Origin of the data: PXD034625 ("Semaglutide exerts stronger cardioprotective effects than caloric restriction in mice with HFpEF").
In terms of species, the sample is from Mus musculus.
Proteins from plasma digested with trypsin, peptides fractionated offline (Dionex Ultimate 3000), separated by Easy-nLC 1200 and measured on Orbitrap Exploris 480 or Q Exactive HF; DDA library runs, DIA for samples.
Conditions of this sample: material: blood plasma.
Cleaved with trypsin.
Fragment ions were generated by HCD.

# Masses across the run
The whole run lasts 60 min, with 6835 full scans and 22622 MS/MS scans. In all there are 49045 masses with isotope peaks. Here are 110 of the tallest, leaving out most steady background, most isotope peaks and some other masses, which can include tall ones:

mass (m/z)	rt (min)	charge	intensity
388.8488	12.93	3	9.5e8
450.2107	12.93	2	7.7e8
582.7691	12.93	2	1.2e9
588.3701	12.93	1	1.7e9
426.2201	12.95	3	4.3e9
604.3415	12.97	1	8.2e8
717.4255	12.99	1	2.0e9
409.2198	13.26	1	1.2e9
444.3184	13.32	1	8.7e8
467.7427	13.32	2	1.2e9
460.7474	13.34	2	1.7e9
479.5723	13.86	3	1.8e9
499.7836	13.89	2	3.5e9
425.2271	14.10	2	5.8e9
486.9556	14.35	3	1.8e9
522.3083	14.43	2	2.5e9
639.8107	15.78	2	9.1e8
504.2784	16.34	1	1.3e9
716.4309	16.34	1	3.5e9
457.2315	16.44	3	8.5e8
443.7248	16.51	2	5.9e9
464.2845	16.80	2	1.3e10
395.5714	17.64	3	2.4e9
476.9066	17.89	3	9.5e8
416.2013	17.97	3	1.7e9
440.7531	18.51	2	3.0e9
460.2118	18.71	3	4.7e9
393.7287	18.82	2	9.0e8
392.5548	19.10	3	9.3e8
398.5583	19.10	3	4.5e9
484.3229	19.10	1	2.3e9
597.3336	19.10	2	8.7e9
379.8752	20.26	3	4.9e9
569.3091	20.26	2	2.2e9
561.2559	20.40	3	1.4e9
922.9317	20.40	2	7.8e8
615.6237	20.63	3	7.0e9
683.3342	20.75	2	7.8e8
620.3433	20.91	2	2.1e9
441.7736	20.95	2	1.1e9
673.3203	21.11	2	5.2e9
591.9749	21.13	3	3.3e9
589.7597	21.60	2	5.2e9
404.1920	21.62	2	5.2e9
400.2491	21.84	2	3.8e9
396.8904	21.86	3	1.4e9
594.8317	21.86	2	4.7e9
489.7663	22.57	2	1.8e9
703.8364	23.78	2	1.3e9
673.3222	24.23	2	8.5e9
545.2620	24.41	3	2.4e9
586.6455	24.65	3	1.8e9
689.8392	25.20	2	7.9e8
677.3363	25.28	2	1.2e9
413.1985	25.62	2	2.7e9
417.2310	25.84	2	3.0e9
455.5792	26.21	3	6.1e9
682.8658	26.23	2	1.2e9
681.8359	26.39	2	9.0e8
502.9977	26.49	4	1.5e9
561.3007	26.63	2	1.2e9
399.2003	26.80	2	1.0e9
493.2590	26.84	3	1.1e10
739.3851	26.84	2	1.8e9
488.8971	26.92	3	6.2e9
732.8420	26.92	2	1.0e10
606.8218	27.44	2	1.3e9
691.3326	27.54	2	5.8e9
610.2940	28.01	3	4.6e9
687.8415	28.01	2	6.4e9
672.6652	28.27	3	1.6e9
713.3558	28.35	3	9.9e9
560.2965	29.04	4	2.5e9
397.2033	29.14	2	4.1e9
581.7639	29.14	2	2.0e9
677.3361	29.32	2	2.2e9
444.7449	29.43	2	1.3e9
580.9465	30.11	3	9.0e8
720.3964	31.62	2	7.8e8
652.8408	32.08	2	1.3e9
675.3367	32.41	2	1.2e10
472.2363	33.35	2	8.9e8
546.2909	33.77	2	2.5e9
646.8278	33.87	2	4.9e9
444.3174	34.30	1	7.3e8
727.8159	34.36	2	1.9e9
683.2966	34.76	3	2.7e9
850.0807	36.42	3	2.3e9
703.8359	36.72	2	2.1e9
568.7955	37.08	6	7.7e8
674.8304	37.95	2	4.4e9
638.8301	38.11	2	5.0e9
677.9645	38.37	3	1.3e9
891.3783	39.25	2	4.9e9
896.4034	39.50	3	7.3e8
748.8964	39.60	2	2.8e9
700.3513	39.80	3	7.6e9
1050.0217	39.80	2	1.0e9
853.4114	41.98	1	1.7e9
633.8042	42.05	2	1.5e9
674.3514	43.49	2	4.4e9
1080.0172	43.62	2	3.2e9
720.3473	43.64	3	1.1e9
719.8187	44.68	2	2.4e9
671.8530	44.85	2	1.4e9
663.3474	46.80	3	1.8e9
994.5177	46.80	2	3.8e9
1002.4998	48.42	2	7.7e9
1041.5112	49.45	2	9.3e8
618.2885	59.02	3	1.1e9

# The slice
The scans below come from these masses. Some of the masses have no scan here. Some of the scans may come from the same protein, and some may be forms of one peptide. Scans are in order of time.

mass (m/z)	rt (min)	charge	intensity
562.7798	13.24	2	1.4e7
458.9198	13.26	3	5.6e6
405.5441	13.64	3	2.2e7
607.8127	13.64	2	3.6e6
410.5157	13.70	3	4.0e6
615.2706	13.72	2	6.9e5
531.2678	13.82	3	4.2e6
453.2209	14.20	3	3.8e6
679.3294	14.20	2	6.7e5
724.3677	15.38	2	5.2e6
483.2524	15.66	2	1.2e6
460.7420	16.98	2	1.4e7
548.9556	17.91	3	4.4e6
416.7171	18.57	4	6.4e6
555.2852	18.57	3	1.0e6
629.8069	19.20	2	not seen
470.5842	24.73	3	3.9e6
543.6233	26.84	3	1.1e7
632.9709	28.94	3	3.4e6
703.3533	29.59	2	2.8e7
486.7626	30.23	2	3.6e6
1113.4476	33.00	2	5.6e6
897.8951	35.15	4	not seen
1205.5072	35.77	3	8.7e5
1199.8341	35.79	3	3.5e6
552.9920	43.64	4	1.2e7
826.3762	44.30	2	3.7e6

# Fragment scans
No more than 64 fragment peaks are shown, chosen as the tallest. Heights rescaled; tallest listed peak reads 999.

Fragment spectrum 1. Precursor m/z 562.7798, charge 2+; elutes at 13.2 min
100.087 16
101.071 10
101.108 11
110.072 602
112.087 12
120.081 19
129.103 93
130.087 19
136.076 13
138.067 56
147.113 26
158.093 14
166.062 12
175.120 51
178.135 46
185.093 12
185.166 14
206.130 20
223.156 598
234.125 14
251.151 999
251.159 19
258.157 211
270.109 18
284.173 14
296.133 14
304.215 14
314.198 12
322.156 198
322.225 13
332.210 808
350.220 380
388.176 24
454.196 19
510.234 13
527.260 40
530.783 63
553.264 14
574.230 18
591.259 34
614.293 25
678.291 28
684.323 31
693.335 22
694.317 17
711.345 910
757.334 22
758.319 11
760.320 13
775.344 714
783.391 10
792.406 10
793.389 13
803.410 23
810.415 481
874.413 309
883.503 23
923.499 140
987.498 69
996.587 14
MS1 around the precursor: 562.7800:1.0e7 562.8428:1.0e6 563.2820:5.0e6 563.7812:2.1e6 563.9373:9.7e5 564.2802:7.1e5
Proposed peptide: HLVPSPGDM[+15.9949]R
ID confidence: 99%
Other contenders: none
Interpreted peaks:
251.151	b2+
711.345	y7-CH4SO+
332.210	b3-H2O+
775.344	y7+
110.072	imm H
223.156	a2+
810.415	y8-CH4SO+
350.220	b3+
874.413	y8+
258.157	y2-CH4SO+
322.156	y2+
923.499	y9-CH4SO+
987.498	y9+
530.783	precursor-CH4SO++
175.120	y1+
527.260	y5-CH4SO+
591.259	y5+
678.291	y6+
614.293	y6-CH4SO+
388.176	y7++
803.410	b8+
757.334	y7-H2O+
454.196	int PSPGD
574.230	y5-NH3+
270.109	int PGD
296.133	y5++
158.093	y1-NH3+
322.225	a3+
112.087	imm R-NH3
185.093	int PS
758.319	y7-NH3+

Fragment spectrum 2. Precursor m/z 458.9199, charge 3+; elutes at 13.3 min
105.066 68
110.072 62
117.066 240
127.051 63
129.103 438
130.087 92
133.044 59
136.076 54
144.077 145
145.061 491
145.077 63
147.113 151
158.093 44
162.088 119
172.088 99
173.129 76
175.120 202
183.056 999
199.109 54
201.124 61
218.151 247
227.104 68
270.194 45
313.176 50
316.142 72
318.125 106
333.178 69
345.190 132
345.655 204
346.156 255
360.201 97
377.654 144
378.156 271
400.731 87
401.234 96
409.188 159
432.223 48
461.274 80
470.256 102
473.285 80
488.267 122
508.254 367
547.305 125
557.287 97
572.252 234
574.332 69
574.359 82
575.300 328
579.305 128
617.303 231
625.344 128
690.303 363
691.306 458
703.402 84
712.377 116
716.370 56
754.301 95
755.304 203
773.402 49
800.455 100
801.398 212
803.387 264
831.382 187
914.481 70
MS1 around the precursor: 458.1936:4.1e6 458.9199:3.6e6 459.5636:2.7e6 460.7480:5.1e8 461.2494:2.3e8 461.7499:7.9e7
Proposed peptide: RLMSSPELKDAK
ID confidence: 99%
Other contenders: none
Interpreted peaks:
129.103	y1-H2O+
575.300	b5+
218.151	y2+
801.398	b7+
147.113	y1+
579.305	b10++
547.305	a5+
488.267	b4+
470.256	b4-H2O+
800.455	y7+
557.287	b5-H2O+
401.234	b3+
130.087	y1-NH3+
400.731	y7++
703.402	y6+
574.359	y5+
461.274	y4+
914.481	b8+
333.178	y3+
201.124	y2-NH3+
773.402	a7+
270.194	b2+

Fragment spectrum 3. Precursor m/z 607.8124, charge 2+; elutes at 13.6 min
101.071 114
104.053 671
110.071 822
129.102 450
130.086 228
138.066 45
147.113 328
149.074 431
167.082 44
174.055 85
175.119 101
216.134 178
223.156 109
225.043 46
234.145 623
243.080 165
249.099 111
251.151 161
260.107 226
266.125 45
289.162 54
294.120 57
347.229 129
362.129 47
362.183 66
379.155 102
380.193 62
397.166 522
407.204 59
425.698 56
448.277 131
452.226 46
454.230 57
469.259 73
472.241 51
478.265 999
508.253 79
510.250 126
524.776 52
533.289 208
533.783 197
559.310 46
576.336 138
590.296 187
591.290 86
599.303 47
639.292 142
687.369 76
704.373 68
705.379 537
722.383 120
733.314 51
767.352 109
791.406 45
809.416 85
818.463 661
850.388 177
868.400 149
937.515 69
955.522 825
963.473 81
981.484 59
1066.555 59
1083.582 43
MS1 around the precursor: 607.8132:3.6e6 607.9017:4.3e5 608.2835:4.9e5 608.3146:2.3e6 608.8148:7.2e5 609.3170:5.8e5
Proposed peptide: MQHLEQTLSK
ID confidence: 99%
Other contenders: none
Interpreted peaks:
478.265	y8++
955.522	y8+
110.071	imm H
104.053	imm M
818.463	y7+
234.145	y2+
705.379	y6+
397.166	b3+
129.102	y1-H2O+
147.113	y1+
130.086	y1-NH3+
260.107	b2+
533.289	y9-H2O++
533.783	y9-NH3++
216.134	y2-H2O+
850.388	b7-H2O+
243.080	b2-NH3+
251.151	int HL
868.400	b7+
639.292	b5+
576.336	y5+
448.277	y4+
347.229	y3+
510.250	b4+
101.071	imm Q
223.156	int HL-CO
767.352	b6+
379.155	b3-H2O+
963.473	b8-H2O+
508.253	int QHLE
687.369	y6-H2O+
469.259	y8-H2O++
937.515	y8-H2O+
362.183	int HLE-H2O
380.193	int HLE
981.484	b8+
1066.555	y9-NH3+
425.698	b7-H2O++
472.241	int LEQT
599.303	precursor-NH3++
559.310	y5-NH3+
266.125	int QH
1083.582	y9+

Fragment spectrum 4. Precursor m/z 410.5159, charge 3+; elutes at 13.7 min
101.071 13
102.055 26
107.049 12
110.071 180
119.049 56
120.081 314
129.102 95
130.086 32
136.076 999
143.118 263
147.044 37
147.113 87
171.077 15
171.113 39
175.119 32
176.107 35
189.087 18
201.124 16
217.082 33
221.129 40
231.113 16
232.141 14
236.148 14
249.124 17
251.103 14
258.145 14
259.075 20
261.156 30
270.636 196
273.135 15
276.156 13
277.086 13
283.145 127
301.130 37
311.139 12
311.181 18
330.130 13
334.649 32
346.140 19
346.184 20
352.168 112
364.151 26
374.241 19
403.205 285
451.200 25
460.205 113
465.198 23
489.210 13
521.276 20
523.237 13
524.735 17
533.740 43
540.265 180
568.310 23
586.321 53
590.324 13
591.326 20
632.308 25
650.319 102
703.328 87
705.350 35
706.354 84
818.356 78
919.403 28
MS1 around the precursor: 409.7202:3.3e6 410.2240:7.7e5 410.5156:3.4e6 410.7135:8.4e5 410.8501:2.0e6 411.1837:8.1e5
Proposed peptide: YFTDYHGNGR
ID confidence: 99%
Other contenders: none
Interpreted peaks:
136.076	imm Y
120.081	imm F
403.205	y4+
270.636	y5++
540.265	y5+
110.071	imm H
283.145	a2+
460.205	y8++
352.168	y6++
703.328	y6+
818.356	y7+
533.740	y9++
221.129	int FT-CO
301.130	int YH
217.082	int TD
175.119	y1+
919.403	y8+
364.151	int FTD
451.200	y8-H2O++
346.184	y3+
346.140	int FTD-H2O
189.087	int TD-CO
249.124	int FT
524.735	y9-H2O++
231.113	int FT-H2O
273.135	int YH-CO
232.141	y2+
523.237	y5-NH3+
311.139	b2+

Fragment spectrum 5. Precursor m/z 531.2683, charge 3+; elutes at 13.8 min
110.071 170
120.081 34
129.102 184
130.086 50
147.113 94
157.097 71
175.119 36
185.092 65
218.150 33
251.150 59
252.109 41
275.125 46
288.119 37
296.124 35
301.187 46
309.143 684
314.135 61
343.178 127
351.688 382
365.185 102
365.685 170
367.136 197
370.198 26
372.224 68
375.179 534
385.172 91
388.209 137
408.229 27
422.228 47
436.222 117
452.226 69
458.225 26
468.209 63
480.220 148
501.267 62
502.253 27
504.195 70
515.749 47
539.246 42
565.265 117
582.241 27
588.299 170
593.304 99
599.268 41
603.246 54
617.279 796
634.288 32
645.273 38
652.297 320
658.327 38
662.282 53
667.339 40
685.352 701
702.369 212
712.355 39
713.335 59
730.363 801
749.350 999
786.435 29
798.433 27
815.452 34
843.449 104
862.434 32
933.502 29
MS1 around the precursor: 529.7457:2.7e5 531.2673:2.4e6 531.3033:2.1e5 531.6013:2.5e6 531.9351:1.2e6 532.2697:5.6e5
Proposed peptide: LHHNDIIPSEAM[+15.9949]AK
ID confidence: 99%
Other contenders: none
Interpreted peaks:
749.350	y7+
730.363	b6+
617.279	b5+
685.352	y7-CH4SO+
309.143	b5++
375.179	y7++
652.297	y6+
702.369	a6+
367.136	int HND
129.102	y1-H2O+
588.299	y6-CH4SO+
110.071	imm H
365.685	b6++
480.220	int HNDI
388.209	b3+
343.178	y7-CH4SO++
565.265	y5+
436.222	y4+
843.449	b7+
365.185	y3+
147.113	y1+
385.172	int PSEA
157.097	int PS-CO
504.195	int HHND
372.224	y4-CH4SO+
185.092	int PS
501.267	y5-CH4SO+
314.135	int PSE
713.335	b6-NH3+
251.150	b2+
603.246	int PSEAM[+15.9949]A
130.086	y1-NH3+
422.228	b7++
275.125	int HH
301.187	y3-CH4SO+
252.109	int HN
599.268	b5-H2O+
712.355	b6-H2O+
288.119	int SEA
296.124	int PSE-H2O
815.452	a7+
218.150	y2+
634.288	y6-H2O+
862.434	y8+
798.433	y8-CH4SO+
502.253	b4+
370.198	b3-H2O+

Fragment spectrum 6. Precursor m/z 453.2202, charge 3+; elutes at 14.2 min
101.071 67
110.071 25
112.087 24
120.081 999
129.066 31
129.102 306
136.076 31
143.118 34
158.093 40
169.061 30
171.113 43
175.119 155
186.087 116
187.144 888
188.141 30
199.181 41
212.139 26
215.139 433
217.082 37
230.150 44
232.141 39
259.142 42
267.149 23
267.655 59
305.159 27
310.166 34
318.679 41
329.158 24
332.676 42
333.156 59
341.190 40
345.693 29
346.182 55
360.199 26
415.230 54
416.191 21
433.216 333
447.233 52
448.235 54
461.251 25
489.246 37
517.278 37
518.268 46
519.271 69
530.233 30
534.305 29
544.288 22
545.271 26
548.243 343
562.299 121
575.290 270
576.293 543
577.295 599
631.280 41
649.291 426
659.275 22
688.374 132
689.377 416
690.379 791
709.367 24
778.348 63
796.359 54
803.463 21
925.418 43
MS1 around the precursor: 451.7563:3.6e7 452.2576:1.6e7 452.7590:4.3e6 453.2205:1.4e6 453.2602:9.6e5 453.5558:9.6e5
Proposed peptide: TKGQFFTDSNGR
ID confidence: 99%
Other contenders: none
Interpreted peaks:
120.081	imm F
649.291	y6+
548.243	y5+
433.216	y4+
175.119	y1+
562.299	b5+
101.071	imm Q
778.348	y7-H2O+
333.156	int GQF
346.182	y3+
796.359	y7+
415.230	b4+
230.150	b2+
925.418	y8-H2O+
631.280	y6-H2O+
158.093	y1-NH3+
232.141	y2+
530.233	y5-H2O+
534.305	a5+
212.139	b2-H2O+
545.271	b5-NH3+
461.251	int KGQF
112.087	imm R-NH3
709.367	b6+
329.158	y3-NH3+
544.288	b5-H2O+
416.191	y4-NH3+

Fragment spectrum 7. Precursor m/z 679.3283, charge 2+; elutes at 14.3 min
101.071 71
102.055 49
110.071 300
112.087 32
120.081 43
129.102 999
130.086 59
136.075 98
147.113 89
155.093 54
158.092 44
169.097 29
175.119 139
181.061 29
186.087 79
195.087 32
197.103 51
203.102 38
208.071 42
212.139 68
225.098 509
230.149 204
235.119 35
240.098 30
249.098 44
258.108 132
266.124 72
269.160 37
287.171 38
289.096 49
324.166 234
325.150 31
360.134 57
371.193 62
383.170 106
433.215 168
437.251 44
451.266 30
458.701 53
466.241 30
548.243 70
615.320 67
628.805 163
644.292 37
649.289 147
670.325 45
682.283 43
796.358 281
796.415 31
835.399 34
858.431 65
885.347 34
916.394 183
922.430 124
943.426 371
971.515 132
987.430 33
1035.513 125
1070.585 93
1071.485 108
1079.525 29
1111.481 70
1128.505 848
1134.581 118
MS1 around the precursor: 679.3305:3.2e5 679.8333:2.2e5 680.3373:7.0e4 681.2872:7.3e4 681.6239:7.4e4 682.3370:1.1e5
Same neutral mass as scan 6, at another charge and at about the same time. Recurring here: scan 6's b2+, y1+, y4+, y5+, y6+ and y7+.
Proposed peptide: TKGQFFTDSNGR
ID confidence: 99%
Other contenders: none
Interpreted peaks:
1128.505	y10+
943.426	y8+
796.358	y7+
230.149	b2+
433.215	y4+
628.805	y11++
649.289	y6+
175.119	y1+
1071.485	y9+
101.071	imm Q
1111.481	y10-NH3+
548.243	y5+
212.139	b2-H2O+
670.325	precursor-H2O++
158.092	y1-NH3+
120.081	imm F
287.171	b3+
269.160	b3-H2O+
112.087	imm R-NH3
325.150	y6++

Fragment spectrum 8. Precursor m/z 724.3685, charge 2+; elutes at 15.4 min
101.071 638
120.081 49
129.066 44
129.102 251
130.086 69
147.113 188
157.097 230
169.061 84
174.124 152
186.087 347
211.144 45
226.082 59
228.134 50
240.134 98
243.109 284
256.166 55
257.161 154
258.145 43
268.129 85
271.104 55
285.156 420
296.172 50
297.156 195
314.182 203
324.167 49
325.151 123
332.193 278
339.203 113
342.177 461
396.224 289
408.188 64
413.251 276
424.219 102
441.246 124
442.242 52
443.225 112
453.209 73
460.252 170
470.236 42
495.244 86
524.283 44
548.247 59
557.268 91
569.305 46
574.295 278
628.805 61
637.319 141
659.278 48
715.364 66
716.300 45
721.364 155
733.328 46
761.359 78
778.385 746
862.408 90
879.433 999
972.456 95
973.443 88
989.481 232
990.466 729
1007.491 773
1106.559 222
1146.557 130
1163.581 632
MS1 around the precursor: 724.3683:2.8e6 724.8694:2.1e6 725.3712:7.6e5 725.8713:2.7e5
Proposed peptide: VGQGVQTGFNQGQK
ID confidence: 99%
Other contenders: none
Interpreted peaks:
879.433	y8+
1007.491	y9+
778.385	y7+
990.466	y9-NH3+
101.071	imm Q
1163.581	y11+
342.177	b4+
285.156	b3+
186.087	int GQ
243.109	int NQ
332.193	y3+
574.295	y5+
413.251	a5+
129.102	a2+
989.481	y9-H2O+
157.097	b2+
1106.559	y10+
314.182	y3-H2O+
147.113	y1+
460.252	y4+
721.364	y6+
257.161	a3+
637.319	y12-H2O++
1146.557	y11-NH3+
441.246	b5+
325.151	b4-NH3+
443.225	y4-NH3+
424.219	b5-NH3+
557.268	y5-NH3+
862.408	y8-NH3+
495.244	y9-H2O++
268.129	b3-NH3+
761.359	y7-NH3+
130.086	y1-NH3+
715.364	precursor-H2O++
442.242	y4-H2O+
228.134	int VQ
324.167	b4-H2O+
120.081	imm F
569.305	b6+
258.145	y2-NH3+

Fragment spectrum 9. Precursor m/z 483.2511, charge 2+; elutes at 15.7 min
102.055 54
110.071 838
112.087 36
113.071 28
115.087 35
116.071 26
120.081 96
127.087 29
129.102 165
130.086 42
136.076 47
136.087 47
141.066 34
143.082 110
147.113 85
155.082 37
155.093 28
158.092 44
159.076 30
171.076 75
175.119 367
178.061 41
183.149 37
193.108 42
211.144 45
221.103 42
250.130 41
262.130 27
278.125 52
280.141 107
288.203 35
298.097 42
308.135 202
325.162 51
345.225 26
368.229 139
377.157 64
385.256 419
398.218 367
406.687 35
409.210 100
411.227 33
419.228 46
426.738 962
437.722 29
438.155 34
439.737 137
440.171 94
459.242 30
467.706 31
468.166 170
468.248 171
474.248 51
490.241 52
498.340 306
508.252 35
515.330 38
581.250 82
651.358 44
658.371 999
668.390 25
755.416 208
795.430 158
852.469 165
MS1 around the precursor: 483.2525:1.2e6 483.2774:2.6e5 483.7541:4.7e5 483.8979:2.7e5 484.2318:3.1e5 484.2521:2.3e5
Proposed peptide: [+26.0157]-SGHC[+57.0215]IPLR
ID confidence: 80%
Other contenders: none
Interpreted peaks:
658.371	y5+
110.071	imm H
385.256	y3+
398.218	y6++
175.119	y1+
498.340	y4+
308.135	b3+
468.166	b4+
795.430	y6+
368.229	y3-NH3+
143.082	a2+
280.141	a3+
440.171	a4+
581.250	b5+
171.076	b2+
474.248	precursor-H2O++
211.144	int IP
158.092	y1-NH3+
298.097	int HC[+57.0215]
183.149	int IP-CO
112.087	imm R-NH3
288.203	y2+

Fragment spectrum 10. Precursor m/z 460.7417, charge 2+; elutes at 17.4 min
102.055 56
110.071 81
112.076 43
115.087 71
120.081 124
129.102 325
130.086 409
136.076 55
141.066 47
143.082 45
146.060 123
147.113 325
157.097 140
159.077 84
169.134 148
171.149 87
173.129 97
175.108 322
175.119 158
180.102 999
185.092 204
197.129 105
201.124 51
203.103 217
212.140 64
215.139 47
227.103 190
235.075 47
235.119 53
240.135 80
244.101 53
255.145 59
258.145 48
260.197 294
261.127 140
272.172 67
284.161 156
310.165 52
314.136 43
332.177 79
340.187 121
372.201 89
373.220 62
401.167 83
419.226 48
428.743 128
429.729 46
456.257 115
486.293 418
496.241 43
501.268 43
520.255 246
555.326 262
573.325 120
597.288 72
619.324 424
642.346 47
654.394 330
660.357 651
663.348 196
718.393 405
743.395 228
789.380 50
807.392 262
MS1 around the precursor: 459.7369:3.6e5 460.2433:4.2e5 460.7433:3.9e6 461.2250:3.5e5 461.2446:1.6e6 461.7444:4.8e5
Proposed peptide: LM[+15.9949]SSPELK
ID confidence: 99%
Other contenders: none
Interpreted peaks:
660.357	y6+
486.293	y4+
130.086	y1-NH3+
129.102	y1-H2O+
147.113	y1+
260.197	y2+
807.392	y7+
743.395	y7-CH4SO+
284.161	b3-CH4SO+
261.127	b2+
428.743	precursor-CH4SO++
340.187	int PEL
573.325	y5+
197.129	b2-CH4SO+
401.167	int SSPE
597.288	b6-CH4SO+
102.055	imm E
789.380	y7-H2O+
642.346	y6-H2O+
314.136	int SPE

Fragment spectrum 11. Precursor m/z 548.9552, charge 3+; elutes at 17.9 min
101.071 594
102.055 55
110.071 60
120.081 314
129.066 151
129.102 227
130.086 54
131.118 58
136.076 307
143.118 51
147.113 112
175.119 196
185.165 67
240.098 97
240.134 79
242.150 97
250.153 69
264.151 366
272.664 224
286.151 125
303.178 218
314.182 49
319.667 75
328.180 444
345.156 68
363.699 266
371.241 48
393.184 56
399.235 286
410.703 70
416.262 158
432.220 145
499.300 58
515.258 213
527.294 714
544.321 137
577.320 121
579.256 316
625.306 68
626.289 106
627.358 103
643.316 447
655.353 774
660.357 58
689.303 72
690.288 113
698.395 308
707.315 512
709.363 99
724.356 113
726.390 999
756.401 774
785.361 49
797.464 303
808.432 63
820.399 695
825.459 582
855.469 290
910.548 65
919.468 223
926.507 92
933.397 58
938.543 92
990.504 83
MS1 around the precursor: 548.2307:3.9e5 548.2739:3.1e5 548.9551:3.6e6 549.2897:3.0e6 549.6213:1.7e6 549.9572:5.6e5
Proposed peptide: RELQQAVLQM[+15.9949]EQR
ID confidence: 99%
Other contenders: none
Interpreted peaks:
726.390	b6+
655.353	b5+
756.401	y6-CH4SO+
527.294	b4+
820.399	y6+
101.071	imm Q
825.459	b7+
707.315	y5+
643.316	y5-CH4SO+
328.180	b5++
264.151	b4++
579.256	y4+
698.395	a6+
797.464	a7+
855.469	y7-CH4SO+
399.235	b3+
363.699	b6++
919.468	y7+
303.178	y2+
515.258	y4-CH4SO+
175.119	y1+
432.220	y3+
286.151	b2+
690.288	y5-NH3+
627.358	a5+
709.363	b6-NH3+
242.150	int LQ
938.543	b8+
926.507	y8-CH4SO+
990.504	y8+
319.667	b5-NH3++
689.303	y5-H2O+
410.703	y6++
345.156	y5-H2O++
910.548	a8+
808.432	b7-NH3+
499.300	a4+
102.055	imm E
371.241	a3+

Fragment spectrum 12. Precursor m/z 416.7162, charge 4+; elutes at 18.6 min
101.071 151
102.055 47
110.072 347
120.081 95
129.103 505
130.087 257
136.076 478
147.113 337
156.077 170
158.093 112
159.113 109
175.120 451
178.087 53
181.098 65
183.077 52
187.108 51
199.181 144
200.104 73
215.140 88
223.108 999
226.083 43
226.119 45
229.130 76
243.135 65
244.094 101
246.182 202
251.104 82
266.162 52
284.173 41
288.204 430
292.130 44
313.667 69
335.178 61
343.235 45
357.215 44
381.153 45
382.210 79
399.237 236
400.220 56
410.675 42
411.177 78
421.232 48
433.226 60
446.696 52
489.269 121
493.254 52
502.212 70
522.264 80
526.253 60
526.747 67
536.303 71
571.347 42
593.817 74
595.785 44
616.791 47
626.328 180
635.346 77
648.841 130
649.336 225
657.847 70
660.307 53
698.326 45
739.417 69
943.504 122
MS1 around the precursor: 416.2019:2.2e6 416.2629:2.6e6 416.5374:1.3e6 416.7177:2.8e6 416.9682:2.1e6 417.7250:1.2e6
Proposed peptide: VSYQDKGFLHNEVK
ID confidence: 99%
Other contenders: none
Interpreted peaks:
129.103	y1-H2O+
136.076	imm Y
110.072	imm H
147.113	y1+
130.087	y1-NH3+
649.336	y11-NH3++
246.182	y2+
626.328	y5+
101.071	imm Q
648.841	y11-H2O++
943.504	y8+
489.269	y4+
159.113	a2+
120.081	imm F
522.264	y13+++
593.817	y10++
536.303	y9++
657.847	y11++
313.667	y5++
739.417	y6+
493.254	y12+++
187.108	b2+
102.055	imm E
381.153	int HNE
357.215	y3-H2O+

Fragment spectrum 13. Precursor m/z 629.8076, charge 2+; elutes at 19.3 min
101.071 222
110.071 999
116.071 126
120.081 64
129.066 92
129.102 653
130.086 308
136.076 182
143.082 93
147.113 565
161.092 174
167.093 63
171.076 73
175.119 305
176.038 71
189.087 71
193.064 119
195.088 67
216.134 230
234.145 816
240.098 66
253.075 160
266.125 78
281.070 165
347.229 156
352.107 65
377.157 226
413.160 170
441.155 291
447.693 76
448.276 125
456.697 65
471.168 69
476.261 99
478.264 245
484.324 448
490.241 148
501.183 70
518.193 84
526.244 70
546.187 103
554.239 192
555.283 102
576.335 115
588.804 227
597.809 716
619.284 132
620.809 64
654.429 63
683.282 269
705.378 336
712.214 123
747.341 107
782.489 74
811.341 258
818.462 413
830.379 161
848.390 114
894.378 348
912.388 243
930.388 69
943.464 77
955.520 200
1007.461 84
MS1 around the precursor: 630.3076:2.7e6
Relative to scan 3, this peptide measures about 43.99 Da heavier. Recurring here: that scan's y2+, y3+, y4+, y5+, y6+, y7+, y8+ and y8++. Shifted by that mass: scan 3's b3+ to 441.155, b4+ to 554.239, b5+ to 683.282, b6+ to 811.341, b7+ to 912.388.
Proposed peptide: [+27.9949]-M[+15.9949]QHLEQTLSK
ID confidence: 90%
Other contenders: none
Interpreted peaks:
110.071	imm H
234.145	y2+
597.809	precursor-CH4SO++
129.102	y1-H2O+
147.113	y1+
818.462	y7+
894.378	b7-H2O+
705.378	y6+
130.086	y1-NH3+
441.155	b3+
683.282	b5+
811.341	b6+
478.264	y8++
912.388	b7+
216.134	y2-H2O+
377.157	b3-CH4SO+
101.071	imm Q
955.520	y8+
554.239	b4+
413.160	a3+
347.229	y3+
490.241	b4-CH4SO+
619.284	b5-CH4SO+
448.276	y4+
576.335	y5+
848.390	b7-CH4SO+
747.341	b6-CH4SO+
1007.461	b8-H2O+
266.125	int QH
447.693	b7-H2O++
176.038	b1+
526.244	a4+
240.098	b2-CH4SO+
456.697	b7++
620.809	precursor-H2O++

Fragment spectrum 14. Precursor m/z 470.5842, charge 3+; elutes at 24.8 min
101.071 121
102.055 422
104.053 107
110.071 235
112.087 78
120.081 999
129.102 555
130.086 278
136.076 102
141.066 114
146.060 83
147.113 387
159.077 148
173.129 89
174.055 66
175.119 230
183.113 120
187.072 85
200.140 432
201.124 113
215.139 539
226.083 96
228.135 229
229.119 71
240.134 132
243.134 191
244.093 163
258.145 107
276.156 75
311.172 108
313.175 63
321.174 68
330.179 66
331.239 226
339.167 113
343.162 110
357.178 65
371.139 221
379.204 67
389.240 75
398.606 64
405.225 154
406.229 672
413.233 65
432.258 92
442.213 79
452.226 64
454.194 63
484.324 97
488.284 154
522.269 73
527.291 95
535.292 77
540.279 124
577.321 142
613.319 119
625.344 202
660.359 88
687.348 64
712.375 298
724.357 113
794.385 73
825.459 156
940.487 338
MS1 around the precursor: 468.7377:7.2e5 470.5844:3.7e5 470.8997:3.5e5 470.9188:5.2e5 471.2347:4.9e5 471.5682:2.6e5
Proposed peptide: LENLDLSHNNLK
ID confidence: 99%
Other contenders: none
Interpreted peaks:
129.102	y1-H2O+
215.139	a2+
102.055	imm E
147.113	y1+
940.487	y8+
712.375	y6+
130.086	y1-NH3+
110.071	imm H
625.344	y5+
243.134	b2+
825.459	y7+
488.284	y4+
339.167	b3-H2O+
343.162	int NLD
527.291	y9++
413.233	y7++
357.178	b3+
452.226	int LSHN
313.175	y5++

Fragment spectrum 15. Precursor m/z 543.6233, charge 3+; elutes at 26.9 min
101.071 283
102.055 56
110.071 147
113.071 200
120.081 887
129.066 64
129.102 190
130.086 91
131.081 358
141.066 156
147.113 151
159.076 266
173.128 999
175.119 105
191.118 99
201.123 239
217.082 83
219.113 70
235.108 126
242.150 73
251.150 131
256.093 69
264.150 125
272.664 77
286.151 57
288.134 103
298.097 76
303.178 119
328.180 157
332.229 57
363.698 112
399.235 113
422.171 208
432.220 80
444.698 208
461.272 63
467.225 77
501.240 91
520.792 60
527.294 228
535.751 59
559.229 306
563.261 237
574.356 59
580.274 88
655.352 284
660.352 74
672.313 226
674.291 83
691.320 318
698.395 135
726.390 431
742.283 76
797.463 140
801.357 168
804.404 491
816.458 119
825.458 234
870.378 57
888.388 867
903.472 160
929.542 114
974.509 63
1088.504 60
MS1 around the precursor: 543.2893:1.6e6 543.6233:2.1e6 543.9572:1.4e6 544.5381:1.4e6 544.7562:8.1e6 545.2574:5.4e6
Compared with scan 11, the neutral mass is about 16.00 Da lighter. Shared peaks include scan 11's b5+, b5++, b6+, b6++, b7+, y1+, y2+ and y3+. Moved by the same mass: that scan's y4+ to 563.261, y5+ to 691.320, y6+ to 804.404, y7+ to 903.472, y8+ to 974.509.
Proposed peptide: RELQQAVLQMEQR
ID confidence: 99%
Other contenders: none
Interpreted peaks:
804.404	y6+
726.390	b6+
691.320	y5+
655.352	b5+
101.071	imm Q
563.261	y4+
825.458	b7+
527.294	b4+
903.472	y7+
328.180	b5++
797.463	a7+
698.395	a6+
264.150	b4++
303.178	y2+
399.235	b3+
363.698	b6++
175.119	y1+
191.118	b3-H2O++
674.291	y5-NH3+
432.220	y3+
974.509	y8+
286.151	b2+
102.055	imm E

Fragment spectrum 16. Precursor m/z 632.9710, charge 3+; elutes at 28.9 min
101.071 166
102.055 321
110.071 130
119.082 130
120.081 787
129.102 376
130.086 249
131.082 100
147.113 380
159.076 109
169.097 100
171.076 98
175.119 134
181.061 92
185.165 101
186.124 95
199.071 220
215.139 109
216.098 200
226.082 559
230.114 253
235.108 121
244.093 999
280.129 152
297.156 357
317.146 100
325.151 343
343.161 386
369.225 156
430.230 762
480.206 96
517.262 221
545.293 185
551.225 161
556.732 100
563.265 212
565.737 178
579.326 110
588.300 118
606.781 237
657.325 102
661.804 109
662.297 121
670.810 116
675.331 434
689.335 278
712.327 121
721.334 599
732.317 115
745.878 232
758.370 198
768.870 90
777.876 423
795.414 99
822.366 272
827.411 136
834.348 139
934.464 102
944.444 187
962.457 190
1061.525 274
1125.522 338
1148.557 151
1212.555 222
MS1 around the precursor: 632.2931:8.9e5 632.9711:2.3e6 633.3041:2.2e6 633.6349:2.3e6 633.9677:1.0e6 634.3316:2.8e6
Proposed peptide: no reliable match

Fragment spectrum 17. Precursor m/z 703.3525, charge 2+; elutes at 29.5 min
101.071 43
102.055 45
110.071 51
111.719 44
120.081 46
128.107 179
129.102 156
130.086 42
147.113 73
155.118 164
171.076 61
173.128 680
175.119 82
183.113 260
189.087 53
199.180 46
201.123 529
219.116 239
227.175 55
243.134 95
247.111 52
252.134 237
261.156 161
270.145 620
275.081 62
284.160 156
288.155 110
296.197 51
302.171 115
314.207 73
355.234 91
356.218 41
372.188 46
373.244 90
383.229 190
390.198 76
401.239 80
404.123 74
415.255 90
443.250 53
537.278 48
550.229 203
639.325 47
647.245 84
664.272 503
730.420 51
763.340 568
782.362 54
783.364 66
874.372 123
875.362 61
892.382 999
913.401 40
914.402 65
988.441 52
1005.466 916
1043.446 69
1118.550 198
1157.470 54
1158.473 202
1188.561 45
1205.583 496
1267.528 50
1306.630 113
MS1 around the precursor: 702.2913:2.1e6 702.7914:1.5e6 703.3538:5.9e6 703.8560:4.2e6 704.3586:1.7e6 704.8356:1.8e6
Proposed peptide: VTSLLEVNC[+57.0215]ENK
ID confidence: 99%
Other contenders: none
Interpreted peaks:
892.382	y7+
1005.466	y8+
173.128	a2+
270.145	b3-H2O+
763.340	y6+
201.123	b2+
664.272	y5+
1205.583	y10+
183.113	b2-H2O+
550.229	y4+
1118.550	y9+
383.229	b4-H2O+
261.156	y2+
284.160	int TSL-H2O
129.102	y1-H2O+
874.372	y7-H2O+
302.171	int TSL
1306.630	y11+
288.155	b3+
243.134	int LE
373.244	a4+
415.255	int TSLL
647.245	y5-NH3+
401.239	b4+
390.198	y3+
404.123	int NC[+57.0215]E
314.207	int SLL
147.113	y1+
275.081	int NC[+57.0215]
171.076	int TS-H2O
875.362	y7-NH3+
227.175	int LL
443.250	int SLLE
189.087	int TS
988.441	y8-NH3+
296.197	int SLL-H2O
372.188	y3-H2O+
199.180	int LL-CO
1188.561	y10-NH3+
102.055	imm E
130.086	y1-NH3+
356.218	int LLE

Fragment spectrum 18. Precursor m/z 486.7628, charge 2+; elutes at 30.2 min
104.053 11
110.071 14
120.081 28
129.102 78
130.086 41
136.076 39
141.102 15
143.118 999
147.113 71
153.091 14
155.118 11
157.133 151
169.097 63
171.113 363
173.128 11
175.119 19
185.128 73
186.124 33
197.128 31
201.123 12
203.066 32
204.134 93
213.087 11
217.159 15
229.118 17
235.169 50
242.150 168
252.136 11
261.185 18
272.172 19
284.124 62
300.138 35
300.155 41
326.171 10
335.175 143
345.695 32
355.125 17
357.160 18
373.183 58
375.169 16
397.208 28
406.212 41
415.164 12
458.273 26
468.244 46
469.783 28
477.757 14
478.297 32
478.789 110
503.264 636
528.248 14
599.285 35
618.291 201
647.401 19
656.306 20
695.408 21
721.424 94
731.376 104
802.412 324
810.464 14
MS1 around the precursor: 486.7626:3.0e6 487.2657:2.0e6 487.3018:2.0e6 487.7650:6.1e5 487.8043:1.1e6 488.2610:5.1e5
Proposed peptide: GIALDPAMGK
ID confidence: 99%
Other contenders: none
Interpreted peaks:
143.118	a2+
503.264	y5+
171.113	b2+
802.412	y8+
618.291	y6+
242.150	b3+
157.133	int IA-CO
335.175	y3+
731.376	y7+
204.134	y2+
129.102	y1-H2O+
185.128	int IA
147.113	y1+
169.097	int PA
284.124	int DPA
300.155	int ALD
406.212	y4+
130.086	y1-NH3+
300.138	int PAM
186.124	y2-H2O+
397.208	int ALDP
357.160	int PAMG
229.118	int LD
141.102	int PA-CO
477.757	precursor-H2O++
201.123	int LD-CO
415.164	int DPAM
104.053	imm M
213.087	int DP
252.136	y5++
326.171	int LDP

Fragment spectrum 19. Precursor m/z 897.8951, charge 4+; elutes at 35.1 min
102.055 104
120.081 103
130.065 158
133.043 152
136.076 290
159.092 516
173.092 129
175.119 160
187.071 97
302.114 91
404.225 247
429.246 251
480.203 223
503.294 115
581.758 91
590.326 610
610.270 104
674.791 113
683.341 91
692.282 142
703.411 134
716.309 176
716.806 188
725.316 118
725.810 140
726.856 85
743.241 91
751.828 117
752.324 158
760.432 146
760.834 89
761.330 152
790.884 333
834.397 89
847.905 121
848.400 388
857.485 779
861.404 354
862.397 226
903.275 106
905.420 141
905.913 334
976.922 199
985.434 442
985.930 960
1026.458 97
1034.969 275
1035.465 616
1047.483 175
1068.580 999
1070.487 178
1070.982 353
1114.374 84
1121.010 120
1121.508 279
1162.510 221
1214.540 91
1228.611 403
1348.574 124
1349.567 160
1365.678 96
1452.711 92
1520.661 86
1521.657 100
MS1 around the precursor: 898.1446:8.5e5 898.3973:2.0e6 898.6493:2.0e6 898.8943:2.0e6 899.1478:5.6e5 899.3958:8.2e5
Proposed peptide: YC[+57.0215]RPNGLWDGETAVC[+57.0215]DNGASHC[+57.0215]PNPGISVGTAR
ID confidence: 90%
Other contenders: none
Interpreted peaks:
1068.580	y11+
985.930	y19++ 13C
857.485	y9+
1035.465	y20++ 13C
590.326	y6+
159.092	imm W
985.434	y19++
1228.611	y12+
861.404	b7+
1070.982	y21++ 13C
790.884	y16++
136.076	imm Y
1121.508	y22++ 13C
1034.969	y20++
429.246	y9++
404.225	y4+
480.203	b3+
1162.510	b9+
976.922	y19-NH3++
716.806	b12-NH3++
1070.487	y21++
716.309	b12-H2O++
1047.483	b8+
175.119	y1+
1349.567	b11+ 13C
752.324	b13-NH3++
133.043	imm C(cam)
761.330	b13++ 13C
760.432	y8+
905.420	y18++
703.411	y7+
173.092	int TA
1348.574	b11+
847.905	y17++
1121.010	y22++
725.316	b12++
751.828	b13-H2O++
503.294	y5+
674.791	b11++
610.270	b10++
102.055	imm E
1521.657	b13+ 13C
1026.458	y20-NH3++
187.071	int GE
1365.678	y13+
1452.711	y14+
683.341	y13++
581.758	b9++
302.114	int WD
760.834	b13++
1520.661	b13+
726.856	y14++

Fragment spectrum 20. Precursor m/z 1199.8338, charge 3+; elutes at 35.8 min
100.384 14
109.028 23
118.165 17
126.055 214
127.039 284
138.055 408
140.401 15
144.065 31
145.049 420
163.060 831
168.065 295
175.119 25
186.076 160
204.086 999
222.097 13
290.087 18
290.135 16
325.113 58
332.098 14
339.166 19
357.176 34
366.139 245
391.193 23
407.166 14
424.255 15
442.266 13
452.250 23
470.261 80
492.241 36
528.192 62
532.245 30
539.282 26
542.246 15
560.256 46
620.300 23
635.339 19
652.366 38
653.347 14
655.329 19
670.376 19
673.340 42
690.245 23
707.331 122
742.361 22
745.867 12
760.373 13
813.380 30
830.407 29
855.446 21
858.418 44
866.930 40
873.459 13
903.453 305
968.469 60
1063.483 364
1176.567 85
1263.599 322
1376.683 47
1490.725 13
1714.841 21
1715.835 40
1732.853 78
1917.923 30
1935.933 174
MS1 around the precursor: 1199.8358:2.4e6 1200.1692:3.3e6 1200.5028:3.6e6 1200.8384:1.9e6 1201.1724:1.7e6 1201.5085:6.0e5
Proposed peptide: ELN[+1864.6342]ISIC[+57.0215]PVSQTSER
ID confidence: 90%
Other contenders: none
Interpreted peaks:
204.086	HexNAc
138.055	HexNAc fragment
1063.483	y9+
1263.599	y11+
903.453	y8+
168.065	HexNAc-2H2O
366.139	HexHexNAc
1935.933	Y1+
186.076	HexNAc-H2O
707.331	y6+
1176.567	y10+
470.261	b4+
1732.853	Y0+
528.192	Hex2HexNAc
968.469	Y1++
1376.683	y12+
866.930	Y0++
652.366	b6-H2O+
492.241	y4+
357.176	b3+
144.065	HexNAc fragment
532.245	y9++
813.380	b7-NH3+
830.407	b7+
539.282	b5-H2O+
175.119	y1+
391.193	y3+
620.300	y5+
452.250	b4-H2O+
339.166	b3-H2O+
670.376	b6+
653.347	b6-NH3+
442.266	a4+
1490.725	y13+
745.867	y13++

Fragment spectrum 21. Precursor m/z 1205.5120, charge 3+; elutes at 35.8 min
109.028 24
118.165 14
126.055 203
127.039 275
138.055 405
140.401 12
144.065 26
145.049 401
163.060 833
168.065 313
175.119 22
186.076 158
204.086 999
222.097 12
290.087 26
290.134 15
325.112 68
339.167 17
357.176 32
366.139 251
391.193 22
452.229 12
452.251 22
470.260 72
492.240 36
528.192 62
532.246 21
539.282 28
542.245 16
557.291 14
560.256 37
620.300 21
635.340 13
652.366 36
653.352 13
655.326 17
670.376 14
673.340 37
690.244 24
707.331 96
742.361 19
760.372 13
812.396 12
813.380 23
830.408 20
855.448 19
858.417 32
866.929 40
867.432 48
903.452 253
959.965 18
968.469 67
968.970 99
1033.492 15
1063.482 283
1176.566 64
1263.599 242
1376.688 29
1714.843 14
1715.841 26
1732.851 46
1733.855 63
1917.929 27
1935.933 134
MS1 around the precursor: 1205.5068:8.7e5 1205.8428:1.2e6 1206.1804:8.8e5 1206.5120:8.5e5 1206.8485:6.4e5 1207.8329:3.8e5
Proposed peptide: ELNISIC[+57.0215]PVSQTSER carrying about 1882 Da of N-glycan of unsettled composition
ID confidence: 90%
Other contenders: none
Interpreted peaks:
204.086	HexNAc
138.055	HexNAc fragment
168.065	HexNAc-2H2O
1063.482	y9+
903.452	y8+
366.139	HexHexNAc
1263.599	y11+
186.076	HexNAc-H2O
1935.933	Y1+
968.970	Y1++ 13C
707.331	y6+
470.260	b4+
968.469	Y1++
1176.566	y10+
1733.855	Y0+ 13C
528.192	Hex2HexNAc
867.432	Y0++ 13C
1732.851	Y0+
866.929	Y0++
652.366	b6-H2O+
492.240	y4+
357.176	b3+
1376.688	y12+
539.282	b5-H2O+
144.065	HexNAc fragment
813.380	b7-NH3+
175.119	y1+
391.193	y3+
452.251	b4-H2O+
532.246	y9++
620.300	y5+
830.408	b7+
339.167	b3-H2O+
670.376	b6+
557.291	b5+
653.352	b6-NH3+
452.229	y8++
812.396	b7-H2O+

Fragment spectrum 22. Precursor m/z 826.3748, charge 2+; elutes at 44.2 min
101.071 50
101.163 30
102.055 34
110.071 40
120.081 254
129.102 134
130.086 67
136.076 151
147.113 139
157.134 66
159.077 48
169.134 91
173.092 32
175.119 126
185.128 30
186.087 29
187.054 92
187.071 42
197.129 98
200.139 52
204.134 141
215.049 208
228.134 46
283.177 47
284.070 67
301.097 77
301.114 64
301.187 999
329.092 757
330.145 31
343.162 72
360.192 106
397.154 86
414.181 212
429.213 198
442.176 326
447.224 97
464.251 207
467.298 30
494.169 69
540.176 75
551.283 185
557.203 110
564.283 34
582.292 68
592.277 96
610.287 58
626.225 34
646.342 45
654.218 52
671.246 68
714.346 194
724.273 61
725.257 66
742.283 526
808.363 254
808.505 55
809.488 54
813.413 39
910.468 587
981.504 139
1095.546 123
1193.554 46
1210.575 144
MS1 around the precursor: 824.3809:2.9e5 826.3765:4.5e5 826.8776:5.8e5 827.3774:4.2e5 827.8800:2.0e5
Proposed peptide: C[+39.9949]ANLDNAPVYSYPGK
ID confidence: 75%
Other contenders: none
Interpreted peaks:
301.187	y3+
329.092	b3+
910.468	y8+
742.283	b7+
442.176	b4+
414.181	a4+
215.049	b2+
464.251	y4+
714.346	y6+
551.283	y5+
136.076	imm Y
1210.575	y11+
204.134	y2+
981.504	y9+
147.113	y1+
129.102	y1-H2O+
1095.546	y10+
557.203	b5+
360.192	int PVY
197.129	int PV
447.224	y4-NH3+
187.054	a2+
169.134	int PV-CO
301.097	a3+
540.176	b5-NH3+
343.162	int NLD
671.246	b6+
130.086	y1-NH3+
725.257	b7-NH3+
301.114	int DNA
724.273	b7-H2O+
610.287	int PVYSY
654.218	b6-NH3+
200.139	int NL-CO
283.177	y3-H2O+
228.134	int NL
1193.554	y11-NH3+
813.413	y7+
186.087	int AN

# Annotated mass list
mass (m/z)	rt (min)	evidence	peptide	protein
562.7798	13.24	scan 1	HLVPSPGDM[+15.9949]R	Apon
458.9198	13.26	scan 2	RLMSSPELKDAK	Apon
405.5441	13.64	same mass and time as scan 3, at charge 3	MQHLEQTLSK	Serpina1c (or a close relative)
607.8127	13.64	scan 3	MQHLEQTLSK	Serpina1c (or a close relative)
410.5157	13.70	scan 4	YFTDYHGNGR	Clca3a1
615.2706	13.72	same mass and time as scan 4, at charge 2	YFTDYHGNGR	Clca3a1
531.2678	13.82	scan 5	LHHNDIIPSEAM[+15.9949]AK	Oaf
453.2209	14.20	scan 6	TKGQFFTDSNGR	Man2b1
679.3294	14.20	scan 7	TKGQFFTDSNGR	Man2b1
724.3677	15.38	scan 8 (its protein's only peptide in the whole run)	VGQGVQTGFNQGQK	Sbsn (rests on one peptide)
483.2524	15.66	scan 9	[+26.0157]-SGHC[+57.0215]IPLR (uncertain)	Lrp1, if the peptide is right
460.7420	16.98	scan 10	LM[+15.9949]SSPELK	Apon
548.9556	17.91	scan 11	RELQQAVLQM[+15.9949]EQR	Nucb1
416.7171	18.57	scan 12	VSYQDKGFLHNEVK	Prg4
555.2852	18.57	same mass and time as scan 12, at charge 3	VSYQDKGFLHNEVK	Prg4
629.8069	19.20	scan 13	[+27.9949]-M[+15.9949]QHLEQTLSK	Serpina1c (or a close relative)
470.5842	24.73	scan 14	LENLDLSHNNLK	Gp1ba
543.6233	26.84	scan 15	RELQQAVLQMEQR	Nucb1
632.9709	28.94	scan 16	unassigned	-
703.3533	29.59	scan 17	VTSLLEVNC[+57.0215]ENK	Gp1ba
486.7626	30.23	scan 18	GIALDPAMGK	Lrp1
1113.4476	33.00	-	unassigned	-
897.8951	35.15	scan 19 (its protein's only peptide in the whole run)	YC[+57.0215]RPNGLWDGETAVC[+57.0215]DNGASHC[+57.0215]PNPGISVGTAR	C2 (rests on one peptide)
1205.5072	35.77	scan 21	ELNISIC[+57.0215]PVSQTSER carrying about 1882 Da of N-glycan of unsettled composition	Man2b1
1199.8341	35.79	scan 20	ELN[+1864.6342]ISIC[+57.0215]PVSQTSER	Man2b1
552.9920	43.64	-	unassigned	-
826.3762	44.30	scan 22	C[+39.9949]ANLDNAPVYSYPGK (uncertain)	Gp1ba, if the peptide is right

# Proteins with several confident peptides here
- Scans 1, 2 and 10: 3 peptides of Apolipoprotein N (Apon, G3X9D6). These scans cover residues 129-138 and 206-217 of its 251 residues.
- Scans 6, 7, 20 and 21: 2 peptides of Lysosomal alpha-mannosidase (Man2b1, O09159). These scans cover residues 495-509 and 740-751 of its 1013 residues.
- Scans 14 and 17: 2 peptides of Platelet glycoprotein Ib alpha chain (Gp1ba, O35930). These scans cover residues 25-36 and 95-106 of its 734 residues. Scan 22 may belong here too.